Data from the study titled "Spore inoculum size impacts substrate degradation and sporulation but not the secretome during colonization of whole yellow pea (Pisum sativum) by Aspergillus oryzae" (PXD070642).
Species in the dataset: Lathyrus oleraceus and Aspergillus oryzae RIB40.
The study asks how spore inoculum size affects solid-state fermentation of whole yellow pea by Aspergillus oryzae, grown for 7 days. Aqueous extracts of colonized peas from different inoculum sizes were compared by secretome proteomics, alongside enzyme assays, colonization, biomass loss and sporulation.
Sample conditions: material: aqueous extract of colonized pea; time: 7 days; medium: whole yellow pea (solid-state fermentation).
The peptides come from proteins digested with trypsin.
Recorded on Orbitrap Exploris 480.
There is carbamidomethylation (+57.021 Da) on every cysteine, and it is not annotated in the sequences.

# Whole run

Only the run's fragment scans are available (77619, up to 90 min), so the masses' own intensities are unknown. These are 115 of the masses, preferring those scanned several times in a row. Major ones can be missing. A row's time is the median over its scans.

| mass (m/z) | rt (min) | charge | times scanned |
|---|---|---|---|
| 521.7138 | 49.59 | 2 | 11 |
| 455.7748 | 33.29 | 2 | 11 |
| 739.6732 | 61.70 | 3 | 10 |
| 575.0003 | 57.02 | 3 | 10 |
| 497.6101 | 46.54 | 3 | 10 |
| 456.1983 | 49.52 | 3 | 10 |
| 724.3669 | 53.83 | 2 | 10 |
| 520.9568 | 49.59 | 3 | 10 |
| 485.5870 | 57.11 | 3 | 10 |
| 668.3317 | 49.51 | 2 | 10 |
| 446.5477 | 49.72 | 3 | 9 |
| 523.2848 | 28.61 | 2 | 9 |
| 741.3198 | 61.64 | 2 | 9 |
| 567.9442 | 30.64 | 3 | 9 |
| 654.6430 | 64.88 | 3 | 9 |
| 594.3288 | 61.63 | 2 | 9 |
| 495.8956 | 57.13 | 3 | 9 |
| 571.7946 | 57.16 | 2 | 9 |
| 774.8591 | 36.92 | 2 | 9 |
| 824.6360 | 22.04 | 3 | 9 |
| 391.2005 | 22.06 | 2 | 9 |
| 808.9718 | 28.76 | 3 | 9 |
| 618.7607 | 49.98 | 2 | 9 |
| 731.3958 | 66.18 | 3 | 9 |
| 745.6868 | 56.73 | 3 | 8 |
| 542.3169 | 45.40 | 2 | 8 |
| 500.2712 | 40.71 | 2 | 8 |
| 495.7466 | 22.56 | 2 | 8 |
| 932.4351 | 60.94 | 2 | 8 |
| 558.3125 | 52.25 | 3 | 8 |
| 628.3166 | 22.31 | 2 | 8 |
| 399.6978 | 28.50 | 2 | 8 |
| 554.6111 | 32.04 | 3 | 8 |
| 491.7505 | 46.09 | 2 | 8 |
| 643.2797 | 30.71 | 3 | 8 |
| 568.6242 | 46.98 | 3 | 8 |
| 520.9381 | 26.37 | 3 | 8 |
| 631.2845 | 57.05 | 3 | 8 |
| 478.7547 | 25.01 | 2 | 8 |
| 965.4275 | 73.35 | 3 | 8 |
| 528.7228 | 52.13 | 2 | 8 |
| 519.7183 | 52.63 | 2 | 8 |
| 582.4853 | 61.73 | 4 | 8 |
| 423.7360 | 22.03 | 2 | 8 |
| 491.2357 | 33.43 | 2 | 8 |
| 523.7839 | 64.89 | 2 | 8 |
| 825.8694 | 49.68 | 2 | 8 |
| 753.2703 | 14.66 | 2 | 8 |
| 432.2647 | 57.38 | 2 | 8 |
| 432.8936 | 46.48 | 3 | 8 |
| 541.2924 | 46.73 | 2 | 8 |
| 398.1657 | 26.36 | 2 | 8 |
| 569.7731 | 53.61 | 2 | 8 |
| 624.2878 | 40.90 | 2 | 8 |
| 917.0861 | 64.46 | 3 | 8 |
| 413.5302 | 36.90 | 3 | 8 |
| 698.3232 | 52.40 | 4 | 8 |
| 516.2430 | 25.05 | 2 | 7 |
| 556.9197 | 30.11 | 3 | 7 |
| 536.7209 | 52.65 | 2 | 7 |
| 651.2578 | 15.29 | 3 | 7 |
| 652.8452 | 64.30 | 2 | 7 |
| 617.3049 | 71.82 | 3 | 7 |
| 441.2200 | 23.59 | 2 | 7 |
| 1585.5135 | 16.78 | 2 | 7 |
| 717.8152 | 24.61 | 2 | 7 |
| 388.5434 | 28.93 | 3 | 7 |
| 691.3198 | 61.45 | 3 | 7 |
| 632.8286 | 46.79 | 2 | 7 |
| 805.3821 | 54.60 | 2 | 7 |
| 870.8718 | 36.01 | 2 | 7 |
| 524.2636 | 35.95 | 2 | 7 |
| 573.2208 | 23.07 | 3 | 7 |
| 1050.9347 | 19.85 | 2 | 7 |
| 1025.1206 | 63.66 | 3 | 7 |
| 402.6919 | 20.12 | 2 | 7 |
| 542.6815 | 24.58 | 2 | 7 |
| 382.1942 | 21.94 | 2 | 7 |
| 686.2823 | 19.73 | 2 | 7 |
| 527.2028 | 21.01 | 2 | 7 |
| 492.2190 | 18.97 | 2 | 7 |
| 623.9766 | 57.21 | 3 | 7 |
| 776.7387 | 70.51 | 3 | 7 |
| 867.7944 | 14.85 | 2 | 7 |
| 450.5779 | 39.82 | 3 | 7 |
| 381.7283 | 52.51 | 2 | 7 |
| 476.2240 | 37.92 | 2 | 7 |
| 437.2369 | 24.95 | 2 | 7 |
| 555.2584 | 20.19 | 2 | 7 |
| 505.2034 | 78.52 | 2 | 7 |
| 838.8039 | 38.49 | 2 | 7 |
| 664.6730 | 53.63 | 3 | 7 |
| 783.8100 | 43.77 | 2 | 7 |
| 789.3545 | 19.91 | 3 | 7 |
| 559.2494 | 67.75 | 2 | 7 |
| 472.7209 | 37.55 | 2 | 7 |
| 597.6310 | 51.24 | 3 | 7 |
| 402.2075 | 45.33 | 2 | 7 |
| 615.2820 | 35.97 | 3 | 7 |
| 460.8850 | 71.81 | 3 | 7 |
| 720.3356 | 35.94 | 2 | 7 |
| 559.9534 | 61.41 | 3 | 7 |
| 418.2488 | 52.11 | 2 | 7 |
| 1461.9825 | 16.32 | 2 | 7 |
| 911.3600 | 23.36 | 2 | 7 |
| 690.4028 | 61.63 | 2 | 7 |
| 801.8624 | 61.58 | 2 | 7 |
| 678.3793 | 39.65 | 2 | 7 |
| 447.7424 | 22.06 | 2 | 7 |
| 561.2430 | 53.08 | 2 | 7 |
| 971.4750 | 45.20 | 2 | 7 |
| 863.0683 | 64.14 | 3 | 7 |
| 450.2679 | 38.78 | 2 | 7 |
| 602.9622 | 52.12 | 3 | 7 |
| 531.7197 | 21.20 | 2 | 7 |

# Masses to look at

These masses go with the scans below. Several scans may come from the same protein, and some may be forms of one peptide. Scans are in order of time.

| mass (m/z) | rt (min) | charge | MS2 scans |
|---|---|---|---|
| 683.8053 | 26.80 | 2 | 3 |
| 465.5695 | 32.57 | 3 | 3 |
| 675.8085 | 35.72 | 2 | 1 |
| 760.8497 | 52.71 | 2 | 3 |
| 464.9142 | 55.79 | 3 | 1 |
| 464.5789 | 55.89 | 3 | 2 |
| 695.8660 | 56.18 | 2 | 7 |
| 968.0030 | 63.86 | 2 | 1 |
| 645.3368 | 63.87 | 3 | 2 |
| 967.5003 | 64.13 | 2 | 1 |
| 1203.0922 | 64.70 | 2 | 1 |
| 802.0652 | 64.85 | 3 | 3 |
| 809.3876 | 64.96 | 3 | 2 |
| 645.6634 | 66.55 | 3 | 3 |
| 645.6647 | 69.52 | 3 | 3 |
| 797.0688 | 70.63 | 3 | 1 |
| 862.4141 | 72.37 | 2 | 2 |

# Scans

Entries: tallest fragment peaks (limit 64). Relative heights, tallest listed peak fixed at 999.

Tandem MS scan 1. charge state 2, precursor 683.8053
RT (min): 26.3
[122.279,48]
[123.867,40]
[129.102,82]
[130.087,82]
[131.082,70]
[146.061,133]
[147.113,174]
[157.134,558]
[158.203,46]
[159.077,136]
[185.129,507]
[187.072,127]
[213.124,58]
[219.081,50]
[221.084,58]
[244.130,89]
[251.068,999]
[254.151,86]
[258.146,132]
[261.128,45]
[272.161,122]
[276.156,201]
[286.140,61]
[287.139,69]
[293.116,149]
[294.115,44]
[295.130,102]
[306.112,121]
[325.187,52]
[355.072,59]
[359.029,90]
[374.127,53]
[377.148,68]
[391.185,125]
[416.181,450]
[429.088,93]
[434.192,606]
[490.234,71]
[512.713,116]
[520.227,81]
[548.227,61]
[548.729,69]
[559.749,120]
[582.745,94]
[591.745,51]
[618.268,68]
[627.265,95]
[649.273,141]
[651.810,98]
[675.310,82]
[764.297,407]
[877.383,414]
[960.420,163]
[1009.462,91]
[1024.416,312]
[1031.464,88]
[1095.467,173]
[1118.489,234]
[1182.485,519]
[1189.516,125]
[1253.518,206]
Putative peptide: IASAM(ox)LDEEDEK (0.99)
From: Carboxypeptidase (AO090020000351, Q2U4G6)
Assigned peaks: y1 (147.113) | y2 (276.156) | y3 (391.185) | y4 (520.227) | y5 (649.273) | y6 (764.297) | y7 (877.383) | y8 (1024.416) | y8^2 (512.713) | y9^2 (548.227) | y10 (1182.485) | y10^2 (591.745) | y11 (1253.518) | y11^2 (627.265) | b2 (185.129) | b3 (272.161) | b5 (490.234) | y1-H2O (129.102) | y1-NH3 (130.087) | y2-H2O (258.146) | y8-CH4SO (960.420) | y10-CH4SO (1118.489) | y10-CH4SO^2 (559.749) | y10-H2O^2 (582.745) | b3-H2O (254.151) | b4-H2O (325.187) | a2 (157.134) | parent-CH4SO^2 (651.810) | internal-AS-CO (131.082) | internal-AS (159.077) | internal-AM(ox) (219.081) | internal-M(ox)L (261.128) | internal-SAM(ox) (306.112) | internal-ASAM(ox) (377.148) | y9^2 13C (548.729)

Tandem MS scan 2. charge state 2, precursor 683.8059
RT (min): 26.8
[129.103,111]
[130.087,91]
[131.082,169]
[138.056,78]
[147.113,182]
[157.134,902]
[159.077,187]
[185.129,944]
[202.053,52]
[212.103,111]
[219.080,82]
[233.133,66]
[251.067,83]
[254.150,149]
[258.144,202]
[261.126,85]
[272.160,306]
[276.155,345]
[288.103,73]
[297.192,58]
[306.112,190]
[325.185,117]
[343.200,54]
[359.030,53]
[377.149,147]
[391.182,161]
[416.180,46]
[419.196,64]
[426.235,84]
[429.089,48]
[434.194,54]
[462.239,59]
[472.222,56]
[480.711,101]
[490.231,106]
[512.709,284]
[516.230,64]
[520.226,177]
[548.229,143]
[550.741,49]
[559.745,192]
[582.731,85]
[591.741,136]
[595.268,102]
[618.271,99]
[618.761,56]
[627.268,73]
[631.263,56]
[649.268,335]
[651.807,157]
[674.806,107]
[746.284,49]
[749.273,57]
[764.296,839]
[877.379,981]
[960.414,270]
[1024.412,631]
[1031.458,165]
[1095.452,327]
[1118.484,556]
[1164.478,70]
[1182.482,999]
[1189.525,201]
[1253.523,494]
The same precursor as scan 1 and at about the same time. Recurring here: that scan's y7, y8, y8^2, y9^2, y10, y10^2, y11 and y11^2.
Putative peptide: IASAM(ox)LDEEDEK (0.99)
From: Carboxypeptidase (AO090020000351, Q2U4G6)
Assigned peaks: y1 (147.113) | y2 (276.155) | y3 (391.182) | y4 (520.226) | y5 (649.268) | y6 (764.296) | y7 (877.379) | y8 (1024.412) | y8^2 (512.709) | y9 (1095.452) | y9^2 (548.229) | y10 (1182.482) | y10^2 (591.741) | y11 (1253.523) | y11^2 (627.268) | b2 (185.129) | b3 (272.160) | b4 (343.200) | b5 (490.231) | y1-H2O (129.103) | y1-NH3 (130.087) | y2-H2O (258.144) | y5-H2O (631.263) | y6-H2O (746.284) | y8-CH4SO (960.414) | y8-CH4SO^2 (480.711) | y9-CH4SO (1031.458) | y9-CH4SO^2 (516.230) | y10-CH4SO (1118.484) | y10-H2O (1164.478) | y10-CH4SO^2 (559.745) | y11-CH4SO (1189.525) | y11-CH4SO^2 (595.268) | b3-H2O (254.150) | b4-H2O (325.185) | b5-CH4SO (426.235) | b5-H2O (472.222) | a2 (157.134) | a5 (462.239) | parent-CH4SO^2 (651.807) | parent-H2O^2 (674.806) | internal-AS-CO (131.082) | internal-AS (159.077) | internal-AM(ox) (219.080) | internal-M(ox)L-CO (233.133) | internal-M(ox)L (261.126) | internal-SAM(ox)-H2O (288.103) | internal-SAM(ox) (306.112) | internal-ASAM(ox) (377.149) | internal-SAM(ox)L (419.196)

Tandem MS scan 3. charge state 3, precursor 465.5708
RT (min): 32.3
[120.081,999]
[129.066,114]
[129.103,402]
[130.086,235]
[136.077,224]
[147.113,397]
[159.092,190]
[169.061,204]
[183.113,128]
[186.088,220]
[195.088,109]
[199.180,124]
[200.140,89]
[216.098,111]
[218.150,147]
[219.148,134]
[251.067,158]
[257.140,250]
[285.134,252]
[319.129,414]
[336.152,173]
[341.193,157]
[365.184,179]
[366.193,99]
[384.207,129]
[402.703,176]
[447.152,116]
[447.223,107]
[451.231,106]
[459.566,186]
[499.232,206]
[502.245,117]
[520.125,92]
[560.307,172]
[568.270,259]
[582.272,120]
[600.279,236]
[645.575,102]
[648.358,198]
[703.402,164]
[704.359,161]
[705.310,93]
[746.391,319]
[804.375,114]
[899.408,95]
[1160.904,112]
Putative peptide: HFVDTFGLHGHK (0.99)
From: Carboxypeptidase (AO090020000351, Q2U4G6)
Assigned peaks: y1 (147.113) | y3 (341.193) | y6 (648.358) | b2 (285.134) | b3 (384.207) | b4 (499.232) | b5 (600.279) | b7 (804.375) | y1-H2O (129.103) | y1-NH3 (130.086) | b3-H2O (366.193) | b5-H2O (582.272) | a2 (257.140) | parent-H2O^3 (459.566) | internal-HG (195.088) | immonium F (120.081)

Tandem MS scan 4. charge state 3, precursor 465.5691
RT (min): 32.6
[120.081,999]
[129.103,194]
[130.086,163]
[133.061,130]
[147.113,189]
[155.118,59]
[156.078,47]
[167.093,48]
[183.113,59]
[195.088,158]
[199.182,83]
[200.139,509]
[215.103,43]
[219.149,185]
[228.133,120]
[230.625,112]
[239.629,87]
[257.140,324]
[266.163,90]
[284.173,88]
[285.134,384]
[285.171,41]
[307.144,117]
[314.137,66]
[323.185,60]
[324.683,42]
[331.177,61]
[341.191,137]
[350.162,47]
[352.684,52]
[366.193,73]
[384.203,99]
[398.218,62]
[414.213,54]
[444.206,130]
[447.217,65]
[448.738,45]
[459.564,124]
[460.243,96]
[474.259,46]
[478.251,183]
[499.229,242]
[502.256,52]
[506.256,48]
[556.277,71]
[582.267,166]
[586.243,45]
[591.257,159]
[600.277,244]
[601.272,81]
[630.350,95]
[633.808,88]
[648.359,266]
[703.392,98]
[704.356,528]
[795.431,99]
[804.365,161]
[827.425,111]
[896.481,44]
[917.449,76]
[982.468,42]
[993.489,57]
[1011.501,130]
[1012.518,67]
Same precursor as scan 3 and at about the same time. Shared peaks include that scan's b2, b3, b4, b5, b7, y1, y3 and y6.
Putative peptide: HFVDTFGLHGHK (0.99)
From: Carboxypeptidase (AO090020000351, Q2U4G6)
Assigned peaks: y1 (147.113) | y2 (284.173) | y3 (341.191) | y4 (478.251) | y4^2 (239.629) | y6 (648.359) | y6^2 (324.683) | y7 (795.431) | y7^2 (398.218) | y8 (896.481) | y8^2 (448.738) | y9 (1011.501) | y9^2 (506.256) | b2 (285.134) | b3 (384.203) | b4 (499.229) | b5 (600.277) | b7 (804.365) | b8 (917.449) | b10^2 (556.277) | y1-H2O (129.103) | y1-NH3 (130.086) | y2-H2O (266.163) | y3-H2O (323.185) | y4-H2O (460.243) | y9-H2O (993.489) | b3-H2O (366.193) | b5-H2O (582.267) | a2 (257.140) | parent-H2O^3 (459.564) | internal-HG-CO (167.093) | internal-HG (195.088) | internal-VD (215.103) | immonium F (120.081)

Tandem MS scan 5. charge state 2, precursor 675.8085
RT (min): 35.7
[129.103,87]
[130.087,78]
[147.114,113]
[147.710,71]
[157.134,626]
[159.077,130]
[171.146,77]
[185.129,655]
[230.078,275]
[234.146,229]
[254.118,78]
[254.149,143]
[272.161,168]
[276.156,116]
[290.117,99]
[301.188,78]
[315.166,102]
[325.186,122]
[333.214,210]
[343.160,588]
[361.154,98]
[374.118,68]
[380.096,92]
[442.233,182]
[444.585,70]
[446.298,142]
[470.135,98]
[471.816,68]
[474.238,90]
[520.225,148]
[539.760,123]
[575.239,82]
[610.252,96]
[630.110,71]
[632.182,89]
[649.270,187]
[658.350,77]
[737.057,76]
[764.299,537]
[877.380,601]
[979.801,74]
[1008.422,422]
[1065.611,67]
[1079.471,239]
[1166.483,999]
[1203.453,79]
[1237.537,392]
Relative to scan 1, the neutral mass is about 15.99 Da lighter. Shared peaks include scan 1's b2, b3, y1, y2, y4, y5, y6 and y7. Shifted by that mass: scan 1's b5 to 474.238, y8 to 1008.422, y10 to 1166.483, y11 to 1237.537.
Putative peptide: IASAMLDEEDEK (0.99)
From: Carboxypeptidase (AO090020000351, Q2U4G6)
Assigned peaks: y1 (147.114) | y2 (276.156) | y4 (520.225) | y5 (649.270) | y6 (764.299) | y7 (877.380) | y8 (1008.422) | y9 (1079.471) | y10 (1166.483) | y11 (1237.537) | b2 (185.129) | b3 (272.161) | b5 (474.238) | y1-H2O (129.103) | y1-NH3 (130.087) | y10-NH3^2 (575.239) | y11-H2O^2 (610.252) | b3-H2O (254.149) | b4-H2O (325.186) | a2 (157.134) | internal-AS (159.077) | internal-SAM (290.117) | internal-ASAM (361.154) | internal-DEE (374.118)

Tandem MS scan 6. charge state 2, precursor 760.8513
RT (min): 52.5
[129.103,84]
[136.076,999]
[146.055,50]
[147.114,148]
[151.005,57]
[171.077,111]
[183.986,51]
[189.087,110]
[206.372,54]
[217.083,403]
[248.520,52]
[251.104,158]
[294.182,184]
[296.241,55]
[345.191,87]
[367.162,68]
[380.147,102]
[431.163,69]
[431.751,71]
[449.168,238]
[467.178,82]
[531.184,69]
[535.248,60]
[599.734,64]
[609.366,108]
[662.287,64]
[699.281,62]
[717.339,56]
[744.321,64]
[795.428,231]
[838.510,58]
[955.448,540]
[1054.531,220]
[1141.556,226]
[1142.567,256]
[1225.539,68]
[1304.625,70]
Putative peptide: TDYSVCGETTIFK (0.99)
From: Carboxypeptidase (AO090020000351, Q2U4G6)
Assigned peaks: y1 (147.114) | y2 (294.182) | y5 (609.366) | y7 (795.428) | y8 (955.448) | y9 (1054.531) | y10 (1141.556) | y11 (1304.625) | b2 (217.083) | b3 (380.147) | b4 (467.178) | y1-H2O (129.103) | b4-H2O (449.168) | a2 (189.087) | internal-YS (251.104) | immonium Y (136.076) | y10 13C (1142.567)

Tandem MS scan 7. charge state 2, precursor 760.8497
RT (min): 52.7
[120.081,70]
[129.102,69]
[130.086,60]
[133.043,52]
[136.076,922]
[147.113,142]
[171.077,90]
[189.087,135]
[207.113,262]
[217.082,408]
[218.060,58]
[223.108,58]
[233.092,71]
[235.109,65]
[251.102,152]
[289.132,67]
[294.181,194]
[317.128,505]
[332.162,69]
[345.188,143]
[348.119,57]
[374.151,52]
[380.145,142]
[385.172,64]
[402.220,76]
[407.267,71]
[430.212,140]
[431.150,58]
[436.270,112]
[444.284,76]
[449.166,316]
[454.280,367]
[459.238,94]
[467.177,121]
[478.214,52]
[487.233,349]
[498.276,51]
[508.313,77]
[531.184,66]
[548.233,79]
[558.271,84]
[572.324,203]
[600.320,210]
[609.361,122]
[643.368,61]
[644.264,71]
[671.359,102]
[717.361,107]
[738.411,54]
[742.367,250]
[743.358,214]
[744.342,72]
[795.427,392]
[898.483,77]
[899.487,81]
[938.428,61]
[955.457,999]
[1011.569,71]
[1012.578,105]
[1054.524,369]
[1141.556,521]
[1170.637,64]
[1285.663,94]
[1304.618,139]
The same precursor as scan 6 and at about the same time. Recurring here: that scan's y1, y2, y5, y7, y8, y9, y10 and y11.
Putative peptide: TDYSVCGETTIFK (0.99)
From: Carboxypeptidase (AO090020000351, Q2U4G6)
Assigned peaks: y1 (147.113) | y2 (294.181) | y3 (407.267) | y4 (508.313) | y5 (609.361) | y7 (795.427) | y8 (955.457) | y9 (1054.524) | y10 (1141.556) | y11 (1304.618) | b2 (217.082) | b3 (380.145) | b4 (467.177) | y1-H2O (129.102) | y1-NH3 (130.086) | y8-NH3 (938.428) | b4-H2O (449.166) | b5-H2O (548.233) | a2 (189.087) | internal-CG (218.060) | internal-YS-CO (223.108) | internal-YS-H2O (233.092) | internal-YS (251.102) | internal-VCG (317.128) | immonium F (120.081) | immonium C(cam) (133.043) | immonium Y (136.076)

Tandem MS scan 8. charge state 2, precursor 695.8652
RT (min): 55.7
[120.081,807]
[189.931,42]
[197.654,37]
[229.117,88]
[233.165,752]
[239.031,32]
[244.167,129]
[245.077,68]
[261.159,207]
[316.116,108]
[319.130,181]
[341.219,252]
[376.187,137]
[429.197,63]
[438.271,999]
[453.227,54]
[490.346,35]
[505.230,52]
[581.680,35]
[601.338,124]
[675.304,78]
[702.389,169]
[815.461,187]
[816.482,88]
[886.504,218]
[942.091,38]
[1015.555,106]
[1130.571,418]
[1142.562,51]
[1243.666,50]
Putative peptide: FLDEALTYPPPK (0.99)
From: Carboxypeptidase (AO090020000351, Q2U4G6)
Assigned peaks: y2 (244.167) | y3 (341.219) | y4 (438.271) | y5 (601.338) | y6 (702.389) | y7 (815.461) | y8 (886.504) | y9 (1015.555) | y10 (1130.571) | y11 (1243.666) | b2 (261.159) | b3 (376.187) | b4 (505.230) | a2 (233.165) | internal-LD (229.117) | internal-DE (245.077) | internal-DEA (316.116) | internal-LDEA (429.197) | immonium F (120.081)

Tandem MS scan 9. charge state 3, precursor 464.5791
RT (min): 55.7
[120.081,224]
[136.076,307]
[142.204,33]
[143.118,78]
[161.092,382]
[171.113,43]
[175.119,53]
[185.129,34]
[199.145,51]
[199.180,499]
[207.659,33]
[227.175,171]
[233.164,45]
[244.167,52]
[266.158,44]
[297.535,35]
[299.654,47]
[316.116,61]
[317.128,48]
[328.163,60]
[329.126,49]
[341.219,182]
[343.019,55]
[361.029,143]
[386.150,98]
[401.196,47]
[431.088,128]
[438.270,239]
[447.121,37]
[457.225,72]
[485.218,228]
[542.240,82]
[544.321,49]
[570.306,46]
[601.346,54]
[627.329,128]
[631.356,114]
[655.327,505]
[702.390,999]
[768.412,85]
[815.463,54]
Putative peptide: FLDEALTYPPPK selected as M+1 (0.99)
From: Carboxypeptidase (AO090020000351, Q2U4G6)
Assigned peaks: y2 (244.167) | y3 (341.219) | y3^2 (171.113) | y4 (438.270) | y5 (601.346) | y6 (702.390) | y7 (815.463) | a2 (233.164) | internal-DEA (316.116) | immonium F (120.081) | immonium Y (136.076)

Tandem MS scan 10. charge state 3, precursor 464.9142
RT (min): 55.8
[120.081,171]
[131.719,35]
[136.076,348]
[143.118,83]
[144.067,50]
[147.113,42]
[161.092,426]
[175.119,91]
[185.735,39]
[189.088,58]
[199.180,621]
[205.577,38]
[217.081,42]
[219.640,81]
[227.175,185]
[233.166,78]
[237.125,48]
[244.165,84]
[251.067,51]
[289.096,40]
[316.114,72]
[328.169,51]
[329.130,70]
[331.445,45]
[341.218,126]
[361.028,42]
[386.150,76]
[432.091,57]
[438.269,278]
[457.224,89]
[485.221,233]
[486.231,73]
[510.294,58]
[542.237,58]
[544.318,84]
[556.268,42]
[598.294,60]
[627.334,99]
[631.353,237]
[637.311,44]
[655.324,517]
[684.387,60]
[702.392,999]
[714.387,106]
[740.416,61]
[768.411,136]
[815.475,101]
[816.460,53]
Putative peptide: FLDEALTYPPPK selected as M+2 (0.99)
From: Carboxypeptidase (AO090020000351, Q2U4G6)
Assigned peaks: y1 (147.113) | y2 (244.165) | y3 (341.218) | y4 (438.269) | y4^2 (219.640) | y6 (702.392) | y7 (815.475) | a2 (233.166) | internal-DEA (316.114) | immonium F (120.081) | immonium Y (136.076)

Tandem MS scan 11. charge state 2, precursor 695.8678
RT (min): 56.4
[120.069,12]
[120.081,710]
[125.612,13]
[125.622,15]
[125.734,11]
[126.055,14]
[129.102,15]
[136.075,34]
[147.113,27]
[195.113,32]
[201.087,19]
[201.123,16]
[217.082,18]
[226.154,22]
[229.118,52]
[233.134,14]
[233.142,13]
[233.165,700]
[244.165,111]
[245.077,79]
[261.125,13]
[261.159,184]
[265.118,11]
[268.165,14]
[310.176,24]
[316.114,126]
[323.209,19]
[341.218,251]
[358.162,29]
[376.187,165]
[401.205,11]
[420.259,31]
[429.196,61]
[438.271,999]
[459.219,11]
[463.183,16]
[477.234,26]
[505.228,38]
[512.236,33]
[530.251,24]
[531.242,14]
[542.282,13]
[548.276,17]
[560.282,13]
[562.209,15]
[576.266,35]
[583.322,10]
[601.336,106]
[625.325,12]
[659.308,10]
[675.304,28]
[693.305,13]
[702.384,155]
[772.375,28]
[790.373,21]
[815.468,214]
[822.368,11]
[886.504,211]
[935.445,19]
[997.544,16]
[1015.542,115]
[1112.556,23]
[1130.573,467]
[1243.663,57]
The same precursor as scan 8. The peaks in common include scan 8's y4, y5, y6, y7, y8, y9, y10 and y11.
Putative peptide: FLDEALTYPPPK (0.99)
From: Carboxypeptidase (AO090020000351, Q2U4G6)
Assigned peaks: y1 (147.113) | y2 (244.165) | y3 (341.218) | y4 (438.271) | y5 (601.336) | y6 (702.384) | y7 (815.468) | y8 (886.504) | y9 (1015.542) | y10 (1130.573) | y11 (1243.663) | b2 (261.159) | b3 (376.187) | b4 (505.228) | b5 (576.266) | y1-H2O (129.102) | y2-H2O (226.154) | y3-H2O (323.209) | y4-H2O (420.259) | y9-H2O (997.544) | y10-H2O (1112.556) | b8-H2O (935.445) | a2 (233.165) | a4 (477.234) | internal-PP (195.113) | internal-EA (201.087) | internal-LD-CO (201.123) | internal-DE-CO (217.082) | internal-LD (229.118) | internal-DE (245.077) | internal-YP (261.125) | internal-TY (265.118) | internal-DEA (316.114) | internal-LDE (358.162) | internal-LDEA (429.196) | immonium F (120.081) | immonium Y (136.075)

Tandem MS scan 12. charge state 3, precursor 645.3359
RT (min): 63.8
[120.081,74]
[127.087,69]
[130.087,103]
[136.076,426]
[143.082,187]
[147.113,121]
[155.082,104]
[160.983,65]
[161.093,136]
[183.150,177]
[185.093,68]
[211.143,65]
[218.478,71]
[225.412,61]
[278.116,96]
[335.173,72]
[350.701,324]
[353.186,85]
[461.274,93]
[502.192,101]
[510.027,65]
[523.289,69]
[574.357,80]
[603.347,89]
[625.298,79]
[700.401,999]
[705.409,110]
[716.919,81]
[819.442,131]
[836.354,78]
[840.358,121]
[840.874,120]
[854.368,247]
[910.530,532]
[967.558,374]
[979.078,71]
Putative peptide: NGDQSPPSALGPLPSVIER (0.90)
From: Carboxypeptidase (AO090020000351, Q2U4G6)
Assigned peaks: y5 (603.347) | y6 (700.401) | y6^2 (350.701) | y8 (910.530) | y9 (967.558) | y14^2 (716.919) | b5 (502.192) | b9 (854.368) | b9-H2O (836.354) | internal-GP-CO (127.087) | internal-GP (155.082) | internal-PL-CO (183.150) | internal-SP (185.093) | internal-PL (211.143) | internal-PPSALG (523.289)

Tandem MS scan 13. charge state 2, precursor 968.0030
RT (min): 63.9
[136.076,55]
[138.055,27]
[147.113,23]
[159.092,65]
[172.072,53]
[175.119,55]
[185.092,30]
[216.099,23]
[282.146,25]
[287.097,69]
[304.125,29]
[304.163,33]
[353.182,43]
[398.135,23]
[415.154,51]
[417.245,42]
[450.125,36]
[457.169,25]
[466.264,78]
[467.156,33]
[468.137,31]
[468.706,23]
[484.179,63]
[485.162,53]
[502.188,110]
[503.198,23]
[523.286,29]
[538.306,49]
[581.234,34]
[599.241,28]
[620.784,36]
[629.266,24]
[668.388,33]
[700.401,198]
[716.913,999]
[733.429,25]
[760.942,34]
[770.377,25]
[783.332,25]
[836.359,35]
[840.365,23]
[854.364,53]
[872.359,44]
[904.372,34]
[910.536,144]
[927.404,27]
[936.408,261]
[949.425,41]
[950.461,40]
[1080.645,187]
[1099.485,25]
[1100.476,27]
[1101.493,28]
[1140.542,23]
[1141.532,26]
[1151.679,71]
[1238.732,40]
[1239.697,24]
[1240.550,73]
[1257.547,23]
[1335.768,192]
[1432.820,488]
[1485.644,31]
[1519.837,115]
Putative peptide: NGDQSPPSALGPLPSVIER selected as M+1 (0.99)
From: Carboxypeptidase (AO090020000351, Q2U4G6)
Assigned peaks: y1 (175.119) | y2 (304.163) | y3 (417.245) | y6 (700.401) | y8 (910.536) | y10 (1080.645) | y11 (1151.679) | y13 (1335.768) | y13^2 (668.388) | y14 (1432.820) | y14^2 (716.913) | y15 (1519.837) | b2 (172.072) | b3 (287.097) | b4 (415.154) | b5 (502.188) | b6 (599.241) | b8 (783.332) | b9 (854.364) | b4-NH3 (398.135) | b5-H2O (484.179) | b5-NH3 (485.162) | b6-H2O (581.234) | b9-H2O (836.359) | b10-H2O (949.425) | internal-SP (185.092) | internal-QS (216.099) | internal-SPP (282.146) | internal-PPSA (353.182) | internal-PPSAL (466.264) | internal-PPSALG (523.286)

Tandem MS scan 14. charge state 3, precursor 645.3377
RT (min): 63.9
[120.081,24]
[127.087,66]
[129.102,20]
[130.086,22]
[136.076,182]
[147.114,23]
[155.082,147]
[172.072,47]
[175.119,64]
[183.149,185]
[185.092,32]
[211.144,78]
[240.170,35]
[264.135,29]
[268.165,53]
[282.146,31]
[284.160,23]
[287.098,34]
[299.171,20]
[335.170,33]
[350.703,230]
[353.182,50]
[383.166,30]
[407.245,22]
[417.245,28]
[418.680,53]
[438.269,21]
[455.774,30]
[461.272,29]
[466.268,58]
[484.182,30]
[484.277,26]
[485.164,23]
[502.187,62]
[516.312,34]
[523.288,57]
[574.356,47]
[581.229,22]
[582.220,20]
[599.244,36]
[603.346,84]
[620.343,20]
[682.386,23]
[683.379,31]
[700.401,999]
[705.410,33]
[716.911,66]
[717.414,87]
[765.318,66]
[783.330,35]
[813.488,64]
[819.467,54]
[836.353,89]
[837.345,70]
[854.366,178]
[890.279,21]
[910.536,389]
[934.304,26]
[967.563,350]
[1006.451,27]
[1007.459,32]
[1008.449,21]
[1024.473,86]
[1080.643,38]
Same precursor as scan 12 and at about the same time. Recurring here: scan 12's b5, b9, y5, y6, y6^2, y8, y9 and y14^2.
Putative peptide: NGDQSPPSALGPLPSVIER (0.99)
From: Carboxypeptidase (AO090020000351, Q2U4G6)
Assigned peaks: y1 (175.119) | y3 (417.245) | y4 (516.312) | y5 (603.346) | y6 (700.401) | y6^2 (350.703) | y7 (813.488) | y7^2 (407.245) | y8 (910.536) | y8^2 (455.774) | y9 (967.563) | y9^2 (484.277) | y10 (1080.643) | y14^2 (716.911) | b2 (172.072) | b3 (287.098) | b5 (502.187) | b6 (599.244) | b8 (783.330) | b9 (854.366) | b11 (1024.473) | y6-H2O (682.386) | y6-NH3 (683.379) | b5-H2O (484.182) | b5-NH3 (485.164) | b6-H2O (581.229) | b6-NH3 (582.220) | b8-H2O (765.318) | b9-H2O (836.353) | b9-NH3 (837.345) | b11-H2O (1006.451) | b11-NH3 (1007.459) | internal-GP-CO (127.087) | internal-GP (155.082) | internal-PL-CO (183.149) | internal-SP (185.092) | internal-PL (211.144) | internal-SPP-H2O (264.135) | internal-LGP (268.165) | internal-SPP (282.146) | internal-PSV (284.160) | internal-PPSA (353.182) | internal-PPSAL (466.268) | internal-PPSALG (523.288) | y14^2 13C (717.414)

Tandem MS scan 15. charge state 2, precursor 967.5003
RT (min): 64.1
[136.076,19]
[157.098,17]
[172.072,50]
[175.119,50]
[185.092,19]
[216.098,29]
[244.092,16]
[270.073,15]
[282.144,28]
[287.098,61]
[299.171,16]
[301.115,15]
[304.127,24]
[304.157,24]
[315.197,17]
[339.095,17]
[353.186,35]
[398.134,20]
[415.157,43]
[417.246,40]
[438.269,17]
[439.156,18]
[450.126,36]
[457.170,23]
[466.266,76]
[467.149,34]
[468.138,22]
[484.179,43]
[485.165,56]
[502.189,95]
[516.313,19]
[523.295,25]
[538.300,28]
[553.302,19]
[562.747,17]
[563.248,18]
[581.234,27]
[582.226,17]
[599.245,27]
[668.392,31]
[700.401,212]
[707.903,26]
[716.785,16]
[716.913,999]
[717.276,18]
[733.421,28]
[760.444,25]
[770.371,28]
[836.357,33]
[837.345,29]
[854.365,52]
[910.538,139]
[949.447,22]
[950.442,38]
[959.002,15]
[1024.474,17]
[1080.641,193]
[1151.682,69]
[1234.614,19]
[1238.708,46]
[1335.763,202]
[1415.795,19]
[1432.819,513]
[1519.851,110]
Same neutral mass as scan 12, in a different charge state and at about the same time. The peaks in common include that scan's b5, b9, y6, y8 and y14^2.
Putative peptide: NGDQSPPSALGPLPSVIER (0.99)
From: Carboxypeptidase (AO090020000351, Q2U4G6)
Assigned peaks: y1 (175.119) | y3 (417.246) | y4 (516.313) | y6 (700.401) | y8 (910.538) | y10 (1080.641) | y11 (1151.682) | y12 (1238.708) | y13 (1335.763) | y13^2 (668.392) | y14 (1432.819) | y14^2 (716.913) | y15 (1519.851) | b2 (172.072) | b3 (287.098) | b4 (415.157) | b5 (502.189) | b6 (599.245) | b9 (854.365) | b11 (1024.474) | b13 (1234.614) | y14-NH3 (1415.795) | y14-H2O^2 (707.903) | b3-NH3 (270.073) | b4-NH3 (398.134) | b5-H2O (484.179) | b5-NH3 (485.165) | b6-H2O (581.234) | b9-H2O (836.357) | b9-NH3 (837.345) | b10-H2O (949.447) | parent-NH3^2 (959.002) | internal-SP-CO (157.098) | internal-SP (185.092) | internal-QS (216.098) | internal-DQ (244.092) | internal-SPP (282.144) | internal-GDQ (301.115) | internal-PPSAL (466.266)

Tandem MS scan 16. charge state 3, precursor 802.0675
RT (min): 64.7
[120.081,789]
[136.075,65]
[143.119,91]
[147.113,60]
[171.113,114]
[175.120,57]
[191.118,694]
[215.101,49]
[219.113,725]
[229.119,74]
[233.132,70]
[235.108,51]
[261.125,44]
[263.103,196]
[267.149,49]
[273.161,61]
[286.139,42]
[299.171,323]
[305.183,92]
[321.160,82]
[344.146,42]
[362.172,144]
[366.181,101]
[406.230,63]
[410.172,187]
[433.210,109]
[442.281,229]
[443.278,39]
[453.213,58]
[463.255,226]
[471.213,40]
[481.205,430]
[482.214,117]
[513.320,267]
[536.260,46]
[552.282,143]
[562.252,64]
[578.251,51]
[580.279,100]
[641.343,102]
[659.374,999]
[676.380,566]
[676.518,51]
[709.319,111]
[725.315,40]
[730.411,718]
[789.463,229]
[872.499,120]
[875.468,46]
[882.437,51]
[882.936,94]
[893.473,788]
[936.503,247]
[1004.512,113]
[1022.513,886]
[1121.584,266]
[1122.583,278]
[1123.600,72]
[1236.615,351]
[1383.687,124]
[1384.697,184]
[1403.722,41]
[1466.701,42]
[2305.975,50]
Putative peptide: GIQINDPSINDDSVM(ox)IYAPAVR (0.99)
From: Carboxypeptidase (AO090020000351, Q2U4G6)
Assigned peaks: y1 (175.120) | y4 (442.281) | y5 (513.320) | y6 (676.380) | y7 (789.463) | y8 (936.503) | y13 (1466.701) | y16^2 (882.437) | b2 (171.113) | b3 (299.171) | y8-CH4SO (872.499) | a2 (143.119) | immonium Y (136.075) | y16^2 13C (882.936)
Probable co-eluting peptide: AFFDVEYAPVGTSAK, 2+, precursor 801.39. Ions: y1 (147.113) | b2 (219.113) | y3 (305.183) | b3 (366.181) | y4 (406.230) | y5 (463.255) | b5 (580.279) | y7 (659.374) | b6 (709.319) | y8 (730.411) | y9 (893.473) | y10 (1022.513) | y11 (1121.584) | y12 (1236.615) | y13 (1383.687)

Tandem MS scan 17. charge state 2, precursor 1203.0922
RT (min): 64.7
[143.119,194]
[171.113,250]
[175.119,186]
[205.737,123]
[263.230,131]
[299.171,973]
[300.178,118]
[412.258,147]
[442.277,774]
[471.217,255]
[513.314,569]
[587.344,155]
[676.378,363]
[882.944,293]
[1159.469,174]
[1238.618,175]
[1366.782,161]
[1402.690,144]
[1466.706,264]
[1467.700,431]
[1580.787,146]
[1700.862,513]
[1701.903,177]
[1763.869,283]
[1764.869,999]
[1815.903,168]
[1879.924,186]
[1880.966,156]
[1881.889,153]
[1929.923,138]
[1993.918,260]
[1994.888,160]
Against scan 16, the neutral mass is about 0.99 Da heavier. Shared peaks include scan 16's b2, b3, y1, y4, y5 and y6. Shifted by that mass: scan 16's y13 to 1467.700.
Putative peptide: GIQINDPSIN(deam)DDSVM(ox)IYAPAVR (0.55) or GIQINDPSINDDSVM(ox)IYAPAVR selected as M+1 (0.20) or GIQIN(deam)DPSINDDSVM(ox)IYAPAVR (0.15)
From: Carboxypeptidase (AO090020000351, Q2U4G6)
Assigned peaks, assuming the first: y1 (175.119) | y4 (442.277) | y5 (513.314) | y6 (676.378) | y13 (1467.700) | y14 (1580.787) | y16 (1764.869) | y18 (1993.918) | b2 (171.113) | b3 (299.171) | b4 (412.258) | y18-CH4SO (1929.923) | a2 (143.119) | internal-QIND (471.217)

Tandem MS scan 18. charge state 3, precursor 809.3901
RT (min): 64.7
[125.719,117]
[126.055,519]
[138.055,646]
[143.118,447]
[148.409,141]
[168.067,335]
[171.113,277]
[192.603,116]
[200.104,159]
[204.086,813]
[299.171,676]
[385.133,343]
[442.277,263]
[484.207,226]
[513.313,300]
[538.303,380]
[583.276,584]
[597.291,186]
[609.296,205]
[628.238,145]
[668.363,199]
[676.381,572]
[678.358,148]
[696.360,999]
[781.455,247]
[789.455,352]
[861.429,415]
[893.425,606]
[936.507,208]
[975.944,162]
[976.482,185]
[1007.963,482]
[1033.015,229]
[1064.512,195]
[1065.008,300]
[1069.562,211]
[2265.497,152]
Putative peptide: GIQINDPSINDDSVM(ox)IYAPAVR with a sodium ion in place of a proton (+21.982 Da) (unlocalised) (0.40) or other (0.60)
From: Carboxypeptidase (AO090020000351, Q2U4G6), if the peptide is right
Assigned peaks: y4 (442.277) | y5 (513.313) | y6 (676.381) | y7 (789.455) | y8 (936.507) | y16^2 (893.425) | y18^2 (1007.963) | y19^2 (1064.512) | b2 (171.113) | b3 (299.171) | y16-CH4SO^2 (861.429) | a2 (143.118) | y19^2 13C (1065.008)

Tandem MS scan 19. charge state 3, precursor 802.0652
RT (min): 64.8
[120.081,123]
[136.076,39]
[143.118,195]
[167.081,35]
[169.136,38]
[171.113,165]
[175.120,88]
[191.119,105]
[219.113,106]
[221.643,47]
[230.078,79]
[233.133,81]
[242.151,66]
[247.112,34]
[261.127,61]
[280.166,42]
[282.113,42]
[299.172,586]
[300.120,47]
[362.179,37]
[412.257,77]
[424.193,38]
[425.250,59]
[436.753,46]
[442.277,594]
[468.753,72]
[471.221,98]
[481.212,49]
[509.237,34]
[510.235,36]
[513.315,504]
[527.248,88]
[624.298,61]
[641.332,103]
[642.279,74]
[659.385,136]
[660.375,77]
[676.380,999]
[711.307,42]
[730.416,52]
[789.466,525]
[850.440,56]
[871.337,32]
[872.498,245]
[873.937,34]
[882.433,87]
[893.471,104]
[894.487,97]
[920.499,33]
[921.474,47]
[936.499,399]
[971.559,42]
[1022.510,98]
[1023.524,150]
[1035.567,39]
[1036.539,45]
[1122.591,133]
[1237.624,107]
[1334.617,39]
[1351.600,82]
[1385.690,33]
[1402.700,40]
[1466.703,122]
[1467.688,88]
The same precursor as scan 16 and at about the same time. Shared peaks include scan 16's y1, y4, y5, y6, y7, y8, y13 and y16^2.
Putative peptide: GIQINDPSINDDSVM(ox)IYAPAVR (0.99)
From: Carboxypeptidase (AO090020000351, Q2U4G6)
Assigned peaks: y1 (175.120) | y4 (442.277) | y4^2 (221.643) | y5 (513.315) | y6 (676.380) | y7 (789.466) | y8 (936.499) | y8^2 (468.753) | y9 (1035.567) | y10 (1122.591) | y11 (1237.624) | y13 (1466.703) | y16^2 (882.433) | b2 (171.113) | b3 (299.172) | b4 (412.257) | b6 (641.332) | y4-NH3 (425.250) | y8-CH4SO (872.498) | y8-CH4SO^2 (436.753) | y13-CH4SO (1402.700) | y16-CH4SO^2 (850.440) | b6-NH3 (624.298) | b9-NH3 (921.474) | b13-H2O (1351.600) | a2 (143.118) | internal-ND (230.078) | internal-M(ox)I-CO (233.133) | internal-IQ (242.151) | internal-VM(ox) (247.112) | internal-M(ox)I (261.127) | internal-DPS (300.120) | internal-M(ox)IY (424.193) | internal-QIND (471.221) | internal-PSIND (527.248) | internal-PSINDD (642.279) | immonium Y (136.076)

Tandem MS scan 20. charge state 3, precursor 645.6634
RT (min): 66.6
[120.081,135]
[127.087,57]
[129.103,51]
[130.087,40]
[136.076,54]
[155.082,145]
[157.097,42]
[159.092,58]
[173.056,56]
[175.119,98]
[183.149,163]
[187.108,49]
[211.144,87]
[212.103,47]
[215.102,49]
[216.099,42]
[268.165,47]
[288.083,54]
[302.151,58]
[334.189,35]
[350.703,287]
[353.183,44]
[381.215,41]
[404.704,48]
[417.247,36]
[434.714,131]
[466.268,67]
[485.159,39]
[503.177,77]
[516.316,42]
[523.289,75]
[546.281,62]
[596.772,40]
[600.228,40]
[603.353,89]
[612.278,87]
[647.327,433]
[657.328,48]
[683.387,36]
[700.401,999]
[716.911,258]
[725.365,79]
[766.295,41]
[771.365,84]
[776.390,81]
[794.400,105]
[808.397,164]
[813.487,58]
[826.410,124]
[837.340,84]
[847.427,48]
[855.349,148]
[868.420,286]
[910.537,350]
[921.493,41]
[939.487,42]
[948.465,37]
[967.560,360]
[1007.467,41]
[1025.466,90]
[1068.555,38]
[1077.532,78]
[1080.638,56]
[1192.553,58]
Compared with scan 14, this peptide measures about 0.98 Da heavier. The peaks in common include that scan's y5, y6, y6^2, y7, y8, y9, y10 and y14^2. Moved by the same mass: that scan's b3 to 288.083, b5 to 503.177, b6 to 600.228, b9 to 855.349, b11 to 1025.466.
Putative peptide: N(deam)GDQSPPSALGPLPSVIER (0.98)
From: Carboxypeptidase (AO090020000351, Q2U4G6)
Assigned peaks: y1 (175.119) | y3 (417.247) | y4 (516.316) | y5 (603.353) | y6 (700.401) | y6^2 (350.703) | y7 (813.487) | y8 (910.537) | y9 (967.560) | y10 (1080.638) | y14^2 (716.911) | b2 (173.056) | b3 (288.083) | b5 (503.177) | b6 (600.228) | b9 (855.349) | b11 (1025.466) | b5-H2O (485.159) | b8-H2O (766.295) | b9-H2O (837.340) | internal-GP-CO (127.087) | internal-GP (155.082) | internal-PL-CO (183.149) | internal-SV (187.108) | internal-PL (211.144) | internal-QS (216.099) | internal-LGP (268.165) | internal-PPSA (353.183) | internal-PPSAL (466.268) | internal-PPSALG (523.289)

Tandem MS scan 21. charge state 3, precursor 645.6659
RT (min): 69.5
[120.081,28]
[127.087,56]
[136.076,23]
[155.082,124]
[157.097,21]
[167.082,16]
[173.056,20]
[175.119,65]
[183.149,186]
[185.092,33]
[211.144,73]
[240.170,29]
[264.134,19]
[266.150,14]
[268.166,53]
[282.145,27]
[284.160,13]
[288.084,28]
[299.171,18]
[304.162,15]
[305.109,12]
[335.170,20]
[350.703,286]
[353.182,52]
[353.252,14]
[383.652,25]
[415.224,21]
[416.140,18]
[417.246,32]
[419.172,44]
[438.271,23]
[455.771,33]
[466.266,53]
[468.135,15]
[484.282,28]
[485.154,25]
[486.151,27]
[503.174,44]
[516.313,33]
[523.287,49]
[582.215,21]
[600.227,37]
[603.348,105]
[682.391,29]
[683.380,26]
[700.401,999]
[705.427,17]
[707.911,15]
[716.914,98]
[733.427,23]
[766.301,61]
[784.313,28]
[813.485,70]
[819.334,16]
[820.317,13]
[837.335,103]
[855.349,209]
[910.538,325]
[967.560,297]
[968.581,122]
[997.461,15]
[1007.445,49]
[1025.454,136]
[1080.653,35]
The same precursor as scan 20, but 3 min later. Shared peaks include that scan's y4, y5, y6, y6^2, y7, y8, y9 and y14^2.
Putative peptide: N(deam)GDQSPPSALGPLPSVIER (0.99)
From: Carboxypeptidase (AO090020000351, Q2U4G6)
Assigned peaks: y1 (175.119) | y2 (304.162) | y3 (417.246) | y4 (516.313) | y5 (603.348) | y6 (700.401) | y6^2 (350.703) | y7 (813.485) | y8 (910.538) | y8^2 (455.771) | y9 (967.560) | y9^2 (484.282) | y14^2 (716.914) | b2 (173.056) | b3 (288.084) | b4 (416.140) | b5 (503.174) | b6 (600.227) | b8 (784.313) | b9 (855.349) | b11 (1025.454) | y6-H2O (682.391) | y6-NH3 (683.380) | y14-H2O^2 (707.911) | b5-NH3 (486.151) | b6-H2O (582.215) | b8-H2O (766.301) | b9-H2O (837.335) | b11-H2O (1007.445) | a11 (997.461) | internal-GP-CO (127.087) | internal-GP (155.082) | internal-SP-CO (157.097) | internal-SP-H2O (167.082) | internal-PL-CO (183.149) | internal-SP (185.092) | internal-PL (211.144) | internal-SPP-H2O (264.134) | internal-PSV-H2O (266.150) | internal-LGP (268.166) | internal-SPP (282.145) | internal-PSV (284.160) | internal-PPSA (353.182) | internal-PPSAL (466.266) | internal-PPSALG (523.287)

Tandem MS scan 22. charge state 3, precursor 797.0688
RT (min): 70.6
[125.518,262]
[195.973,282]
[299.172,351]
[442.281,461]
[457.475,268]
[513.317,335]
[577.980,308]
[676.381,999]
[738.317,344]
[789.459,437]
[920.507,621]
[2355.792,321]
Putative peptide: GIQINDPSINDDSVMIYAPAVR selected as M+1 (0.85) or other (0.15)
From: Carboxypeptidase (AO090020000351, Q2U4G6)
Assigned peaks: y4 (442.281) | y5 (513.317) | y6 (676.381) | y7 (789.459) | y8 (920.507) | b3 (299.172)

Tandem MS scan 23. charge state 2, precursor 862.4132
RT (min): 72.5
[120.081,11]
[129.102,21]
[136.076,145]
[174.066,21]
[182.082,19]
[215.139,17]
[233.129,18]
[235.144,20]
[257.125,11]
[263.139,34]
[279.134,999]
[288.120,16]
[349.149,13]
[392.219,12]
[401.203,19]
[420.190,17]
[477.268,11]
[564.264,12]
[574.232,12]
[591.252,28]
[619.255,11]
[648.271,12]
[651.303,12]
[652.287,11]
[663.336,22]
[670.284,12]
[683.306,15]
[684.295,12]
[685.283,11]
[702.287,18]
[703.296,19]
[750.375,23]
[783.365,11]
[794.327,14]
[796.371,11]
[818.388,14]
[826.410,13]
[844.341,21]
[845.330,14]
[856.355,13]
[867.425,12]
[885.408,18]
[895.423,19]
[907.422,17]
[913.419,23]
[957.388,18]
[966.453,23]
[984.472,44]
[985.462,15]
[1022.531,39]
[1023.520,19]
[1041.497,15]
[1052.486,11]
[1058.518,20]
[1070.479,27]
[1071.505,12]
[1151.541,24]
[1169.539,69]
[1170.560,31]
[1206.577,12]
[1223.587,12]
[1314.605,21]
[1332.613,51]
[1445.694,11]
Putative peptide: VYLTGESYAGQYIPY (0.99)
From: Carboxypeptidase (AO090020000351, Q2U4G6)
Assigned peaks: y1 (182.082) | y2 (279.134) | y3 (392.219) | b2 (263.139) | b4 (477.268) | b6 (663.336) | b7 (750.375) | b8 (913.419) | b9 (984.472) | b10 (1041.497) | b11 (1169.539) | b12 (1332.613) | b13 (1445.694) | b8-H2O (895.423) | b9-H2O (966.453) | b11-H2O (1151.541) | b12-H2O (1314.605) | a2 (235.144) | internal-LT (215.139) | internal-AGQ (257.125) | internal-TGE (288.120) | internal-GQY (349.149) | internal-LTGE (401.203) | internal-YAGQ (420.190) | immonium Y (136.076)

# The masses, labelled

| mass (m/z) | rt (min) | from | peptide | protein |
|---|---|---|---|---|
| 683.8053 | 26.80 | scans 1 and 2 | IASAM(ox)LDEEDEK | Carboxypeptidase (Q2U4G6) |
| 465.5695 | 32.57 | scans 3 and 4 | HFVDTFGLHGHK | Carboxypeptidase (Q2U4G6) |
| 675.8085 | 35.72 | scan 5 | IASAMLDEEDEK | Carboxypeptidase (Q2U4G6) |
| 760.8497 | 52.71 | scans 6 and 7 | TDYSVCGETTIFK | Carboxypeptidase (Q2U4G6) |
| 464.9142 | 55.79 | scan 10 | FLDEALTYPPPK selected as M+2 | Carboxypeptidase (Q2U4G6) |
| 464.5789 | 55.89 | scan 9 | FLDEALTYPPPK selected as M+1 | Carboxypeptidase (Q2U4G6) |
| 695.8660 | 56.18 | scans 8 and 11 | FLDEALTYPPPK | Carboxypeptidase (Q2U4G6) |
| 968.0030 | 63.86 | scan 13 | NGDQSPPSALGPLPSVIER selected as M+1 | Carboxypeptidase (Q2U4G6) |
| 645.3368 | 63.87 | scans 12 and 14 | NGDQSPPSALGPLPSVIER | Carboxypeptidase (Q2U4G6) |
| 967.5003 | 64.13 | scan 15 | NGDQSPPSALGPLPSVIER | Carboxypeptidase (Q2U4G6) |
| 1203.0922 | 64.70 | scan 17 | GIQINDPSIN(deam)DDSVM(ox)IYAPAVR (uncertain) | Carboxypeptidase (Q2U4G6) |
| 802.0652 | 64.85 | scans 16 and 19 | GIQINDPSINDDSVM(ox)IYAPAVR | Carboxypeptidase (Q2U4G6) |
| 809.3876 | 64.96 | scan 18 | GIQINDPSINDDSVM(ox)IYAPAVR with a sodium ion in place of a proton (+21.982 Da); the site is not settled (only a guess) | Carboxypeptidase (Q2U4G6), if the peptide is right |
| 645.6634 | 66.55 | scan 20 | N(deam)GDQSPPSALGPLPSVIER | Carboxypeptidase (Q2U4G6) |
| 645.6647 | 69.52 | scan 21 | N(deam)GDQSPPSALGPLPSVIER | Carboxypeptidase (Q2U4G6) |
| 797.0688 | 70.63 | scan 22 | GIQINDPSINDDSVMIYAPAVR selected as M+1 | Carboxypeptidase (Q2U4G6) |
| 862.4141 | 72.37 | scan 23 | VYLTGESYAGQYIPY | Carboxypeptidase (Q2U4G6) |

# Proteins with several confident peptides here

- Scans 1, 2, 3, 4, 5, 6, 7, 8, 9, 10, 11, 12, 13, 14, 15, 16, 17, 19, 20, 21, 22 and 23: 7 peptides of Carboxypeptidase (AO090020000351, Q2U4G6). These scans cover residues 188-226, 232-253, 284-295 and 367-398 of its 521 residues. Scan 18 may belong here too.